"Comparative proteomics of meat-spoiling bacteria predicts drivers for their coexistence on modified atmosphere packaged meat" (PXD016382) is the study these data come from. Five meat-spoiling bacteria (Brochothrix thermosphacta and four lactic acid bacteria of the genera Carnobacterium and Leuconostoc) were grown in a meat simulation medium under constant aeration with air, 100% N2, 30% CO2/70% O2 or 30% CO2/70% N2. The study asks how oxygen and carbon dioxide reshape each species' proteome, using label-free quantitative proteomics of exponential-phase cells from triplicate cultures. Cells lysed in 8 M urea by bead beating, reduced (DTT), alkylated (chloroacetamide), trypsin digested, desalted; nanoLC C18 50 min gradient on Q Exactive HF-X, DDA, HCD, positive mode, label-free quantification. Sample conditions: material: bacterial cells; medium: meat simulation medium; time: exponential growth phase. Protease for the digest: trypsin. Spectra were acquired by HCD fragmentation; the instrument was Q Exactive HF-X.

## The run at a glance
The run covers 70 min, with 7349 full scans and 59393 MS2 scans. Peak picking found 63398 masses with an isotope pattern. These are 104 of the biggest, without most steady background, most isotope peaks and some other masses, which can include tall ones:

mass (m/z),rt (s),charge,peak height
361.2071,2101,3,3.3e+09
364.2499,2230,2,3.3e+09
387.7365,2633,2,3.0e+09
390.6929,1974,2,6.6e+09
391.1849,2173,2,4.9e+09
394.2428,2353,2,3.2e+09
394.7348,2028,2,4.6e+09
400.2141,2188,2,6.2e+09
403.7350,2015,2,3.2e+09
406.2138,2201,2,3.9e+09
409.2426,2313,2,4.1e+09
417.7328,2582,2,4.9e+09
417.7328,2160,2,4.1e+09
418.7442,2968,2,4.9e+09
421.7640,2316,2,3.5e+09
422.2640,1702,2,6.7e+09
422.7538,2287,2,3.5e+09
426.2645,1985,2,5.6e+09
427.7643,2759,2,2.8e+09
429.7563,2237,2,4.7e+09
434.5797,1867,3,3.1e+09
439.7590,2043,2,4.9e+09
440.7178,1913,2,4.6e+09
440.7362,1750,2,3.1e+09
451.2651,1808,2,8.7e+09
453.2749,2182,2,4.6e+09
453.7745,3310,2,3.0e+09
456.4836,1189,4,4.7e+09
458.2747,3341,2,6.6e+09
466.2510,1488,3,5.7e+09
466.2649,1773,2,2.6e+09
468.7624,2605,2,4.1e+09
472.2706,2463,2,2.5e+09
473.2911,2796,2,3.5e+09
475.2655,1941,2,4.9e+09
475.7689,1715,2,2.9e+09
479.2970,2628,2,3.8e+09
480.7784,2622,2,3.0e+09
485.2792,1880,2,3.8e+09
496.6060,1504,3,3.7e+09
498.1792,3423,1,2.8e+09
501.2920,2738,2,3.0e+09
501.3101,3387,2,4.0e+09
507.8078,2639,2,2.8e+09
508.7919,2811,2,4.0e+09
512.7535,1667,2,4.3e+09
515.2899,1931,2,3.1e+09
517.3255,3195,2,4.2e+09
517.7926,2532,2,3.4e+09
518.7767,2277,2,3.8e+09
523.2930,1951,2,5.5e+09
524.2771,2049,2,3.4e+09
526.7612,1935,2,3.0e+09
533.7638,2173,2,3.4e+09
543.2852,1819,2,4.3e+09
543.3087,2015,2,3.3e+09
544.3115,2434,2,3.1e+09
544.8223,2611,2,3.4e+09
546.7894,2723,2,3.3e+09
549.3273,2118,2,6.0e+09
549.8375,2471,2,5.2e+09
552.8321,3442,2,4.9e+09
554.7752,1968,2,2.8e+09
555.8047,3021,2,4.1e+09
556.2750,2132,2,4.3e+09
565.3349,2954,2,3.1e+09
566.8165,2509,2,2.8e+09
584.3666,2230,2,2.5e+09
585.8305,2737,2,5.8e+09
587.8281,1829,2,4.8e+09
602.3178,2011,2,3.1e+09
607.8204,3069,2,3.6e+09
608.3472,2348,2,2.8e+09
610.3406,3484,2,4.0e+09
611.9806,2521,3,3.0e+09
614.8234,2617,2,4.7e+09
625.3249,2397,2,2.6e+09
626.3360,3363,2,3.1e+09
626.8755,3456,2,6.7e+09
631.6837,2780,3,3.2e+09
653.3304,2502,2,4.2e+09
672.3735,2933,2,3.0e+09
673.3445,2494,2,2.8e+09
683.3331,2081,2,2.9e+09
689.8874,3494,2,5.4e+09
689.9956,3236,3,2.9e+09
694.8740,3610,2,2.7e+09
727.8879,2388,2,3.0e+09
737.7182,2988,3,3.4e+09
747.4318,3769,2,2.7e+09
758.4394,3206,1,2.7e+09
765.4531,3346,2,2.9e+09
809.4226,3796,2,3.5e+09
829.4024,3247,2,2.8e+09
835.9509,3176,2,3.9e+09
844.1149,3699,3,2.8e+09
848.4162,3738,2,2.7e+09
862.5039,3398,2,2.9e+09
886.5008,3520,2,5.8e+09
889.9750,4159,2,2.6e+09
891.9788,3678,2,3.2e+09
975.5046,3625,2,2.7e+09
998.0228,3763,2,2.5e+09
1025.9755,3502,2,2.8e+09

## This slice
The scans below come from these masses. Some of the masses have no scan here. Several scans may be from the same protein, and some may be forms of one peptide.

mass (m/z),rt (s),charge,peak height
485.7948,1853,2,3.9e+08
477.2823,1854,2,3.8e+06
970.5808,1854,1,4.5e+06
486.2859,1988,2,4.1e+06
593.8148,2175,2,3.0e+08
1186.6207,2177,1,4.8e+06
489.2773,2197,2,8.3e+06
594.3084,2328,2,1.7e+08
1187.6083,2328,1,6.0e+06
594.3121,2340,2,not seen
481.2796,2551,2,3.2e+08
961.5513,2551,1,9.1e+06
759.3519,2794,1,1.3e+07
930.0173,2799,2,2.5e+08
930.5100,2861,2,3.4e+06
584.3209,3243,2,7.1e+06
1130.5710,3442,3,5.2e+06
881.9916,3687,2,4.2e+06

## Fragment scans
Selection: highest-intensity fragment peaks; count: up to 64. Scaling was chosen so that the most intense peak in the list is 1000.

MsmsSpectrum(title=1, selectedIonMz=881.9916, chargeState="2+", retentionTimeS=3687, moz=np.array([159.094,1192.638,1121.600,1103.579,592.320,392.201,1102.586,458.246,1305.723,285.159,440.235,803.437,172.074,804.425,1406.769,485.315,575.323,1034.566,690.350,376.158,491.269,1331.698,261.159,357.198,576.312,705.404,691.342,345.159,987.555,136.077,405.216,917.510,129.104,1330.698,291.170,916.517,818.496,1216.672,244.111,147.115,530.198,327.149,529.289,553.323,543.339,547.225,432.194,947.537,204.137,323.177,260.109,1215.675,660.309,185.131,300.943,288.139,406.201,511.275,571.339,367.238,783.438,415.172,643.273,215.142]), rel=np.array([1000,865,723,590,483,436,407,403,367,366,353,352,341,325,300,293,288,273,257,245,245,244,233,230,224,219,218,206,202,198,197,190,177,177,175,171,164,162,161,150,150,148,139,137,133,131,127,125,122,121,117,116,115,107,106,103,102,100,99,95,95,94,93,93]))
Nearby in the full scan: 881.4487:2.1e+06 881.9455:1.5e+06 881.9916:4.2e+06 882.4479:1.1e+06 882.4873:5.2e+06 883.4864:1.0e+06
Explained peaks: 147.115 y1 +K, 261.159 y2 +N, 392.201 y3 +M, 491.269 y4 +V, 592.320 y5 +T, 705.404 y6 +I, 818.496 y7 +I, 947.537 y8 +E, 1034.566 y9 +S, 1121.600 y10 +S, 1192.638 y11 +A, 1305.723 y12 +L, 1406.769 y13 +T, 357.198 b3 +IGW, 458.246 b4 +T, 129.104 y1-H2O, 1103.579 y10-H2O, 440.235 b4-H2O, 553.323 b5-H2O, 185.131 internal LA, 215.142 internal TL, 244.111 internal GW, 288.139 internal WT, 327.149 internal GWT-H2O, 345.159 internal GWT, 159.094 imm(W)
Matches:
1. IGWTLASSEIITVMNK 90%
Probably co-isolated: GNLM[Oxidation]DIDAIIDGLNSGK/2 at m/z 881.45, with 172.074 b2, 204.137 y2, 285.159 b3, 291.170 y3, 405.216 y4, 432.194 b4, 547.225 b5, 575.323 y6, 660.309 b6, 690.350 y7, 803.437 y8, 916.517 y9, 987.555 y10, 1102.586 y11, 1215.675 y12, 1330.698 y13

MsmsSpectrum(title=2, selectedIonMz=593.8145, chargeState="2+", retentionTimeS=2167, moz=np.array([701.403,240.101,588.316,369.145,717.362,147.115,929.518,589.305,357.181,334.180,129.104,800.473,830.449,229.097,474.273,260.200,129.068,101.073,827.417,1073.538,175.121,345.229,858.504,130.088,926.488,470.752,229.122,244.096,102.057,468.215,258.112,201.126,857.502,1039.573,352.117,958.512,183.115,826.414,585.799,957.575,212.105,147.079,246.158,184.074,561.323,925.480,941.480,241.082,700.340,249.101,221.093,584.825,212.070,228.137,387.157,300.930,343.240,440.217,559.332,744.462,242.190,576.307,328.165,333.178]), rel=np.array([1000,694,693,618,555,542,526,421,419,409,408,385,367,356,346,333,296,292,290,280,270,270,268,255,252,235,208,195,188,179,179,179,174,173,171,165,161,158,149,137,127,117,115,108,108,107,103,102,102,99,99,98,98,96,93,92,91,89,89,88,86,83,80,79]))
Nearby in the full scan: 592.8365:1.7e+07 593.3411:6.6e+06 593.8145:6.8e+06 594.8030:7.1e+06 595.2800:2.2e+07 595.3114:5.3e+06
Explained peaks: 175.121 y1 +R, 345.229 y3 +AV, 474.273 y4 +E, 588.316 y5 +N, 701.403 y6 +L, 800.473 y7 +V, 929.518 y8 +E, 258.112 b2 +EQ, 387.157 b3 +E, 1039.573 y9-H2O, 240.101 b2-H2O, 241.082 b2-NH3, 369.145 b3-H2O, 468.215 b4-H2O, 102.057 a1, 357.181 internal QEV, 101.073 imm(Q)
Matches:
1. EQEVLNEAVR 99%

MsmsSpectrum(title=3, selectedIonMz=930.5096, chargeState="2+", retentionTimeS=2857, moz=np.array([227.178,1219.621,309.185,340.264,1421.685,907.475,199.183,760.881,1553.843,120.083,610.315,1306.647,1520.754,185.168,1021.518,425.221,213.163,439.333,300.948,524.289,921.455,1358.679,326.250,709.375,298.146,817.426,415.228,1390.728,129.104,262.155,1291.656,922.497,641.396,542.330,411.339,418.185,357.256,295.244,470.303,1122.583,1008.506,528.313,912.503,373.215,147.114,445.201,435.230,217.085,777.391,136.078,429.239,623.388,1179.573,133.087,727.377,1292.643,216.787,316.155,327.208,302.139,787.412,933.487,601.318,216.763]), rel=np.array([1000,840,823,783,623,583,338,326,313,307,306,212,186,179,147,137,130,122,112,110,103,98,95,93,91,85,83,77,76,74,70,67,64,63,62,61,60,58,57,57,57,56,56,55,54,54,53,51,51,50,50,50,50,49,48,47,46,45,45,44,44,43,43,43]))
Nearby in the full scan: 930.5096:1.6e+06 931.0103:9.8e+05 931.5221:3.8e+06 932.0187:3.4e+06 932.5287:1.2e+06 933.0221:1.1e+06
Explained peaks: 262.155 y2 +SR, 425.221 y3 +Y, 524.289 y4 +V, 709.375 y6 +GQ, 907.475 y8 +PT, 1021.518 y9 +N, 1219.621 y11 +PT, 610.315 y11++, 1306.647 y12 +S, 1421.685 y13 +N[Deamidated], 1520.754 y14 +V, 760.881 y14++, 817.426 y15++ +I, 227.178 b2 +LI, 340.264 b3 +I, 439.333 b4 +V, 641.396 b6 +N[Deamidated]S, 623.388 b6-H2O, 199.183 a2, 411.339 a4, 185.168 internal IV-CO, 213.163 internal IV, 302.139 internal VN[Deamidated]S, 326.250 internal IIV, 136.078 imm(Y)
Matches:
1. LIIVN[Deamidated]SPTNPTGQVYSR 99%

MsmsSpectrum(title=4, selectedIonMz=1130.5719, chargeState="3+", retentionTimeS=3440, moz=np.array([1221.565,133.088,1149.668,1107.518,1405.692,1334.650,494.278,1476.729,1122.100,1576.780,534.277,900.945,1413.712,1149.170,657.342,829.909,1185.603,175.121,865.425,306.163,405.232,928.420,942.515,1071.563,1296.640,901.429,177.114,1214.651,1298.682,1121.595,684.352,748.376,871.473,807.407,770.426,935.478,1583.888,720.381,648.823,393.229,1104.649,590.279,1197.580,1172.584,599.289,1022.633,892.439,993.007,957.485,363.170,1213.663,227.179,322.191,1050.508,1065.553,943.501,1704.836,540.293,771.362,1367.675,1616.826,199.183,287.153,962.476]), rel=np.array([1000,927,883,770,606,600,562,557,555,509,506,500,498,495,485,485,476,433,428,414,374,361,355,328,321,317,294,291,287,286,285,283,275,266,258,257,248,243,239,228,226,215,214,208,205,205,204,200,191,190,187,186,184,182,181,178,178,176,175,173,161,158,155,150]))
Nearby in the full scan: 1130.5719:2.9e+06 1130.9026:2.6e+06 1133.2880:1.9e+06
Explained peaks: 175.121 y1 +R, 306.163 y2 +M, 405.232 y3 +V, 534.277 y4 +E, 720.381 y6 +SV, 807.407 y7 +S, 935.478 y8 +Q, 1050.508 y9 +D, 1107.518 y10 +G, 1221.565 y11 +N, 1334.650 y12 +L, 1405.692 y13 +A, 1476.729 y14 +A, 227.179 b2 +LL, 928.420 b8, 1197.580 b11 +PTA, 599.289 b11++, 1296.640 b12 +V, 648.823 b12++, 1367.675 b13 +A, 684.352 b13++, 748.376 b14++ +Q, 829.909 b15++ +Y, 865.425 b16++ +A, 900.945 b17++ +A, 957.485 b18++ +I, 993.007 b19++ +A, 590.279 b11-H2O++, 892.439 b17-NH3++, 199.183 a2, 363.170 internal AQY
Matches:
1. LLDHM[Oxidation]TSNPTAVAQYAAIAALNGDQSSVEVMR 99%

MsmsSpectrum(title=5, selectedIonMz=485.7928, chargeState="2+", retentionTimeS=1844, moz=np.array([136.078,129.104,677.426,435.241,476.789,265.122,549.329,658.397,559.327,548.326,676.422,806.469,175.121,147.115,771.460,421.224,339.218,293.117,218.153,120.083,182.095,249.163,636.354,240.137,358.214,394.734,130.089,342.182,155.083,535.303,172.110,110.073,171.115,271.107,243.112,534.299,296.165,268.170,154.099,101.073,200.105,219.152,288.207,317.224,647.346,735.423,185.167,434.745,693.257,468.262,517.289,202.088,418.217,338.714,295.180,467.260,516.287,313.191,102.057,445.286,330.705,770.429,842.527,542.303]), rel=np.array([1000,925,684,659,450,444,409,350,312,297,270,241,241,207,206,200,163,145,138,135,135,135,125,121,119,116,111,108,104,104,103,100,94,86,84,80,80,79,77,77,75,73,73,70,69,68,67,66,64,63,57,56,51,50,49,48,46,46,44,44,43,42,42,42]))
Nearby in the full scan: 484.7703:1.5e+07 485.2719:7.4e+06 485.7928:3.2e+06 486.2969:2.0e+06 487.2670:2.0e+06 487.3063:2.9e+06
Explained peaks: 147.115 y1 +K, 218.153 y2 +A, 317.224 y3 +V, 445.286 y4 +Q, 559.327 y5 +N, 658.397 y6 +V, 842.527 y8 +AI, 200.105 b2 +QA, 313.191 b3 +I, 129.104 y1-H2O, 130.089 y1-NH3, 542.303 y5-NH3, 182.095 b2-H2O, 295.180 b3-H2O, 296.165 b3-NH3, 636.354 b6-H2O, 735.423 b7-H2O, 806.469 b8-H2O, 101.073 a1, 172.110 a2, 476.789 parent-H2O++, 342.182 internal VNQ
Matches:
1. QAIVNQVAK 99%

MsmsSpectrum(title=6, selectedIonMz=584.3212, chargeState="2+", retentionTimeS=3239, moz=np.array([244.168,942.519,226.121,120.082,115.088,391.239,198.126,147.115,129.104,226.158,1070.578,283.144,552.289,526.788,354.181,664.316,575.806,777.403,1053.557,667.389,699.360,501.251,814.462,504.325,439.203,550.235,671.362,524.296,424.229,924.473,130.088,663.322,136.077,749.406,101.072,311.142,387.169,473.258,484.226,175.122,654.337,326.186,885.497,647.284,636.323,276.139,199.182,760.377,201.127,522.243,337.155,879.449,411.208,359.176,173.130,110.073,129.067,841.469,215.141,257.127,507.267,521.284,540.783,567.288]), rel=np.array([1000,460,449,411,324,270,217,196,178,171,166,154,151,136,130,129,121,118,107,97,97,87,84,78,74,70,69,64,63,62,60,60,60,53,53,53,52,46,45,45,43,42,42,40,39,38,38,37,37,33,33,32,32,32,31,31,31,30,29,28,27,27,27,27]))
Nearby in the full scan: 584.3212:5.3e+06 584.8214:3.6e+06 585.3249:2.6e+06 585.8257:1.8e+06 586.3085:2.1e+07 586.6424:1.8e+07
Explained peaks: 147.115 y1 +K, 244.168 y2 +P, 391.239 y3 +F, 504.325 y4 +L, 667.389 y5 +Y, 814.462 y6 +F, 885.497 y7 +A, 942.519 y8 +G, 1070.578 y9 +Q, 226.121 b2 +PQ, 283.144 b3 +G, 354.181 b4 +A, 501.251 b5 +F, 664.316 b6 +Y, 777.403 b7 +L, 924.473 b8 +F, 129.104 y1-H2O, 130.088 y1-NH3, 226.158 y2-H2O, 1053.557 y9-NH3, 337.155 b4-NH3, 484.226 b5-NH3, 647.284 b6-NH3, 760.377 b7-NH3, 198.126 a2, 326.186 a4, 473.258 a5, 636.323 a6, 749.406 a7, 575.806 parent-NH3++, 129.067 internal GA, 257.127 internal QGA, 276.139 internal GAF, 311.142 internal FY, 424.229 internal FYL, 439.203 internal GAFY, 521.284 internal YLFP, 101.072 imm(Q), 120.082 imm(F), 136.077 imm(Y)
Matches:
1. PQGAFYLFPK 99%

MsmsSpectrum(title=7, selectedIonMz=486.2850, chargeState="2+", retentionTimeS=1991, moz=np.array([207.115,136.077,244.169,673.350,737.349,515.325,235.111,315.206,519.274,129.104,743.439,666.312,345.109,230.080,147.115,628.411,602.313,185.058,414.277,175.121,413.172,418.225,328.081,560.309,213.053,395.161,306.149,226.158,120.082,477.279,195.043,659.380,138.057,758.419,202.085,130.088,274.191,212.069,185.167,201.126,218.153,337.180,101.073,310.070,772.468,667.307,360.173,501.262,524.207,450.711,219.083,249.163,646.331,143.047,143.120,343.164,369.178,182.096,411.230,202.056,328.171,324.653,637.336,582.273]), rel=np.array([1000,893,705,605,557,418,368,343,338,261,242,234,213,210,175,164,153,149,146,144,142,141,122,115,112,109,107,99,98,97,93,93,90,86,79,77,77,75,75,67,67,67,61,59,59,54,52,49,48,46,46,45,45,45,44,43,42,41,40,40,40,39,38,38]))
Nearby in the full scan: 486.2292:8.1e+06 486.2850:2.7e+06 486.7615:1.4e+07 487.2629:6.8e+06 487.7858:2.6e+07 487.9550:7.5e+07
Against scan 5, the neutral mass is about 0.98 Da heavier. Shared peaks include scan 5's y1 and y2. Shifted by that mass: that scan's y5 to 560.309, y6 to 659.380.
Explained peaks: 147.115 y1 +K, 218.153 y2 +A, 560.309 y5 +N[Deamidated]QV, 659.380 y6 +V, 772.468 y7 +I, 129.104 y1-H2O, 130.088 y1-NH3, 201.126 y2-NH3, 182.096 b2-H2O, 637.336 b6-H2O, 101.073 a1, 477.279 parent-H2O++
Matches:
1. QAIVN[Deamidated]QVAK 65%
2. QAIVNQ[Deamidated]VAK 20%
3. none of these 15%
The doubt is over which residue is modified.

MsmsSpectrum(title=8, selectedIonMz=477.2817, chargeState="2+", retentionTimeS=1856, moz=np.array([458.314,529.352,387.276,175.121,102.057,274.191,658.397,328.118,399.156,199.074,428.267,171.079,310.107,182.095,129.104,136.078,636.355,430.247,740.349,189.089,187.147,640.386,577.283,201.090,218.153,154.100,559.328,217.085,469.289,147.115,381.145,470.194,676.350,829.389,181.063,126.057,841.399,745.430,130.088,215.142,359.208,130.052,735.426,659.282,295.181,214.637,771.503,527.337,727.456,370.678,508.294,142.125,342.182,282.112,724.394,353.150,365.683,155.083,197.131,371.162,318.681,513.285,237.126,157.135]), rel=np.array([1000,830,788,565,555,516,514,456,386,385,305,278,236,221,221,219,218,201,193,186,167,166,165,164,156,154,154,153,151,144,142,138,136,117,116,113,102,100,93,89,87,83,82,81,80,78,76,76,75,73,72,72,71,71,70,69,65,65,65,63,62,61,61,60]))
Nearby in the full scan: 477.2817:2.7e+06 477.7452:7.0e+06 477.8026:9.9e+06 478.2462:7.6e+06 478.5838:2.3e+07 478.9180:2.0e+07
Relative to scan 5, the neutral mass is about 17.02 Da lighter. The peaks in common include that scan's y1, y2, y5 and y6.
Explained peaks: 147.115 y1 +K, 218.153 y2 +A, 559.328 y5 +NQV, 658.397 y6 +V, 130.088 y1-NH3, 155.083 a2
Matches:
1. [Gln->pyro-Glu]-QAIVNQVAK 90%

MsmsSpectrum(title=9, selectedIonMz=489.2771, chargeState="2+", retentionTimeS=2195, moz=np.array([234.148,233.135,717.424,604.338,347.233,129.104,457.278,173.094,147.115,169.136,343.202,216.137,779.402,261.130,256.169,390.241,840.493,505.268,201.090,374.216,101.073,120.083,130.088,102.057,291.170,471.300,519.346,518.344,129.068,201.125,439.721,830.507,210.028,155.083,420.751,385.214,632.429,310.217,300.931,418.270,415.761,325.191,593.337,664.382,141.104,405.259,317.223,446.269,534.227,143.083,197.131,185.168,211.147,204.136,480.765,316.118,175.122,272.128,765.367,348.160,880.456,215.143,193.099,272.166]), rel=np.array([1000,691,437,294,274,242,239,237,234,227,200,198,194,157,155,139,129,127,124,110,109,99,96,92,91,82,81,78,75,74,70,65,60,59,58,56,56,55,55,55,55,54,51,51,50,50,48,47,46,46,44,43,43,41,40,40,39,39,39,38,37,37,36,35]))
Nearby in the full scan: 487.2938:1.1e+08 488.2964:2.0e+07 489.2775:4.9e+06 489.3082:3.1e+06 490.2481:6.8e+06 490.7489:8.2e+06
Explained peaks: 147.115 y1 +K, 234.148 y2 +S, 390.241 y4 +GV, 505.268 y5 +D, 604.338 y6 +V, 717.424 y7 +I, 830.507 y8 +I, 415.761 y8++, 261.130 b2 +M[Oxidation]I, 374.216 b3 +I, 129.104 y1-H2O, 130.088 y1-NH3, 216.137 y2-H2O, 197.131 b2-CH4SO, 310.217 b3-CH4SO, 233.135 a2, 457.278 parent-CH4SO++, 480.765 parent-NH3++, 272.128 internal VDG, 385.214 internal IVDG
Matches:
1. M[Oxidation]IIVDGVSK 99%
Probably co-isolated: AEDAFEAVK/2 at m/z 490.25, with 201.090 b2, 316.118 b3, 317.223 y3, 446.269 y4, 534.227 b5, 593.337 y5, 779.402 y7

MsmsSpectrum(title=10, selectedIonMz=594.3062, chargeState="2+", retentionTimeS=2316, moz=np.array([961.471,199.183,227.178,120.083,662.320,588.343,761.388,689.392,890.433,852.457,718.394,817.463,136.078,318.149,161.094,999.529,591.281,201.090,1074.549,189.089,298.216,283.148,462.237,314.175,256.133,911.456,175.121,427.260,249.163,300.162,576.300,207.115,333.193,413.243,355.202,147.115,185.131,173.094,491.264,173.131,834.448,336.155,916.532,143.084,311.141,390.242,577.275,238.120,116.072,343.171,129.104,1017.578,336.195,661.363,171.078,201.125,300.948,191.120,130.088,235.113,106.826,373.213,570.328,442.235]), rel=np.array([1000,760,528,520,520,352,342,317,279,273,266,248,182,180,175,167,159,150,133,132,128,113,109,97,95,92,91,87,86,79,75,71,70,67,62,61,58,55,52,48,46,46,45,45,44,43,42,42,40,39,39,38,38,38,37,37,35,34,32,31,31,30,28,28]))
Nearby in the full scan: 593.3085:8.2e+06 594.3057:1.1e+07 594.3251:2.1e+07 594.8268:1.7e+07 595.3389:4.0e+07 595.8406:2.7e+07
Explained peaks: 147.115 y1 +K, 390.242 y4 +SGV, 588.343 y6 +PT, 689.392 y7 +T, 852.457 y8 +Y, 999.529 y9 +F, 189.089 b2 +TS, 129.104 y1-H2O, 130.088 y1-NH3, 373.213 y4-NH3, 570.328 y6-H2O, 336.195 y7-H2O++, 834.448 y8-H2O, 491.264 y9-H2O++, 171.078 b2-H2O, 318.149 b3-H2O, 161.094 a2, 300.162 internal TPT, 442.235 internal PTSGV, 120.083 imm(F), 136.078 imm(Y)
Matches:
1. TSFYTPTSGVK 99%

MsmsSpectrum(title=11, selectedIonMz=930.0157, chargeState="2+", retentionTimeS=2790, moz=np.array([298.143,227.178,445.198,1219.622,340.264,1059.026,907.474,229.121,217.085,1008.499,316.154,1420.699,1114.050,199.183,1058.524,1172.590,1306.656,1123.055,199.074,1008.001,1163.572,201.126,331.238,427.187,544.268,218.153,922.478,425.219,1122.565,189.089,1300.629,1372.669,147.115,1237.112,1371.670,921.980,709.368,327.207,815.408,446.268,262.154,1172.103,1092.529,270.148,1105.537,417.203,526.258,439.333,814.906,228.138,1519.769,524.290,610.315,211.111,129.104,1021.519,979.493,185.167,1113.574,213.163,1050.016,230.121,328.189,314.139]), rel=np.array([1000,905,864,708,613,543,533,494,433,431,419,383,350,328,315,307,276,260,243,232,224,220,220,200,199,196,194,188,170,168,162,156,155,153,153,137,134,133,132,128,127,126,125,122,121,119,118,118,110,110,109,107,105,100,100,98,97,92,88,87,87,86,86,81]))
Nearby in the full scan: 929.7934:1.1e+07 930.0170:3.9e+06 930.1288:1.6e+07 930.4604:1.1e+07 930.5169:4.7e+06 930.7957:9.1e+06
Against scan 3, the neutral mass is about 0.99 Da lighter. Recurring here: that scan's y3, y4, y6, y8, y9, y11, y11++ and y12. Shifted by that mass: that scan's y13 to 1420.699, y14 to 1519.769.
Explained peaks: 262.154 y2 +SR, 425.219 y3 +Y, 524.290 y4 +V, 709.368 y6 +GQ, 907.474 y8 +PT, 1021.519 y9 +N, 1122.565 y10 +T, 1219.622 y11 +P, 610.315 y11++, 1306.656 y12 +S, 1420.699 y13 +N, 1519.769 y14 +V, 227.178 b2 +LI, 340.264 b3 +I, 439.333 b4 +V, 1105.537 y10-NH3, 199.183 a2, 327.207 internal IVN
Matches:
1. LIIVNSPTNPTGQVYSR 99%

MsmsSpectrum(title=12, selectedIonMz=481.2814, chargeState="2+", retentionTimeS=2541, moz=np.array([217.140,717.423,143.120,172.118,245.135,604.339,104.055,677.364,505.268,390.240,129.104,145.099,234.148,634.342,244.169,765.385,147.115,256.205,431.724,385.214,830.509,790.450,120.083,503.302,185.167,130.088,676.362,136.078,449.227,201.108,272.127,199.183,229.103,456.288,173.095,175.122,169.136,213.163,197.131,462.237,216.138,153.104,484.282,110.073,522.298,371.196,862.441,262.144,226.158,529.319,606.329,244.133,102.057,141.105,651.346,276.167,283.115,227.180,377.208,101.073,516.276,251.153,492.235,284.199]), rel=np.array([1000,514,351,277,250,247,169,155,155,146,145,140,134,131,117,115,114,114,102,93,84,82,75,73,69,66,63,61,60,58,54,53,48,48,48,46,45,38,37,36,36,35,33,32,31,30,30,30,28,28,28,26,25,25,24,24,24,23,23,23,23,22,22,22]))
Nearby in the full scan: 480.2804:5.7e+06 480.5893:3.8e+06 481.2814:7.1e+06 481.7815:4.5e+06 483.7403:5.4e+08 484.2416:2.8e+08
Relative to scan 9, this peptide measures about 15.99 Da lighter. Recurring here: scan 9's y1, y2, y4, y5, y6, y7 and y8. Shifted by that mass: that scan's b2 to 245.135.
Explained peaks: 147.115 y1 +K, 234.148 y2 +S, 390.240 y4 +GV, 505.268 y5 +D, 604.339 y6 +V, 717.423 y7 +I, 830.509 y8 +I, 245.135 b2 +MI, 129.104 y1-H2O, 130.088 y1-NH3, 216.138 y2-H2O, 244.133 y5-H2O++, 217.140 a2, 185.167 internal IV-CO, 199.183 internal II-CO, 213.163 internal IV, 227.180 internal II, 272.127 internal VDG, 371.196 internal VDGV, 385.214 internal IVDG, 104.055 imm(M)
Matches:
1. MIIVDGVSK 99%

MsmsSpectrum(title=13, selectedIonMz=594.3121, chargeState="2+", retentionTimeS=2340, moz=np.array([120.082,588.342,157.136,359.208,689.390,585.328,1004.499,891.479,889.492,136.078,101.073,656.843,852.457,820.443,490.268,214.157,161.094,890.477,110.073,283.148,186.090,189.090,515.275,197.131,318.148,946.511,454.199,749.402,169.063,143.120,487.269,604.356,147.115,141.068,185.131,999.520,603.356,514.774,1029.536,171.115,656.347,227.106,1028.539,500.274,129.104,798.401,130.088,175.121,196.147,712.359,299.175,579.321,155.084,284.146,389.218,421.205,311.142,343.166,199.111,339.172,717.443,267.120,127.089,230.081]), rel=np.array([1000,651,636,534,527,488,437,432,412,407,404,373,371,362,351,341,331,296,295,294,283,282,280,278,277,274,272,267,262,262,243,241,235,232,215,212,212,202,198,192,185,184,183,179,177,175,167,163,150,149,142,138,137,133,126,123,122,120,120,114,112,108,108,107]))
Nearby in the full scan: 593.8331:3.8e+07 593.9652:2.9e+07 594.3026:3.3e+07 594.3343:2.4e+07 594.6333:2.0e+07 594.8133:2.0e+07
The same precursor as scan 10 and at about the same time. The peaks in common include scan 10's b2, y1, y6, y7, y8 and y9.
Explained peaks: 147.115 y1 +K, 588.342 y6, 689.390 y7 +T, 852.457 y8 +Y, 999.520 y9 +F, 189.090 b2 +TS, 129.104 y1-H2O, 130.088 y1-NH3, 318.148 b3-H2O, 161.094 a2, 343.166 internal PTSG, 120.082 imm(F), 136.078 imm(Y)
Matches:
1. TSFYTPTSGVK 90%

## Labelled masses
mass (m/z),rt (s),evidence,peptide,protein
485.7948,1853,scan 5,QAIVNQVAK,Aminotransferase (A0A9Q3SYW5)
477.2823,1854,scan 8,[Gln->pyro-Glu]-QAIVNQVAK,Aminotransferase (A0A9Q3SYW5)
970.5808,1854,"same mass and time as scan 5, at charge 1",QAIVNQVAK,Aminotransferase (A0A9Q3SYW5)
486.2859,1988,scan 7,QAIVN[Deamidated]QVAK (uncertain),"Aminotransferase (A0A9Q3SYW5), if the peptide is right"
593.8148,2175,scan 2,EQEVLNEAVR,Aminotransferase (A0A9Q3SYW5)
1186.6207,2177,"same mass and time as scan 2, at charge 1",EQEVLNEAVR,Aminotransferase (A0A9Q3SYW5)
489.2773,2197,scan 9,M[Oxidation]IIVDGVSK,Aminotransferase (A0A9Q3SYW5)
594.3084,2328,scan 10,TSFYTPTSGVK,Aminotransferase (A0A9Q3SYW5)
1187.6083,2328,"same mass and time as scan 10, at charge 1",TSFYTPTSGVK,Aminotransferase (A0A9Q3SYW5)
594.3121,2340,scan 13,TSFYTPTSGVK,Aminotransferase (A0A9Q3SYW5)
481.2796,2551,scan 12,MIIVDGVSK,Aminotransferase (A0A9Q3SYW5)
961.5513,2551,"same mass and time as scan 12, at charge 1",MIIVDGVSK,Aminotransferase (A0A9Q3SYW5)
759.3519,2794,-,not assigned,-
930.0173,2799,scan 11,LIIVNSPTNPTGQVYSR,Aminotransferase (A0A9Q3SYW5)
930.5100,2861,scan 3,LIIVN[Deamidated]SPTNPTGQVYSR,Aminotransferase (A0A9Q3SYW5)
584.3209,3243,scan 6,PQGAFYLFPK,Aminotransferase (A0A9Q3SYW5)
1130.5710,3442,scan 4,LLDHM[Oxidation]TSNPTAVAQYAAIAALNGDQSSVEVMR,Aminotransferase (A0A9Q3SYW5)
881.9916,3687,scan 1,IGWTLASSEIITVMNK,Aminotransferase (A0A9Q3SYW5)

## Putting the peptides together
- Scans 1, 2, 3, 4, 5, 6, 8, 9, 10, 11, 12 and 13: 8 peptides of Aminotransferase (KIJ12_08010, A0A9Q3SYW5). These scans cover residues 60-70, 74-82, 164-180, 227-235, 244-291, 317-326 and 374-383 of its 393 residues. Scan 7 may belong here too.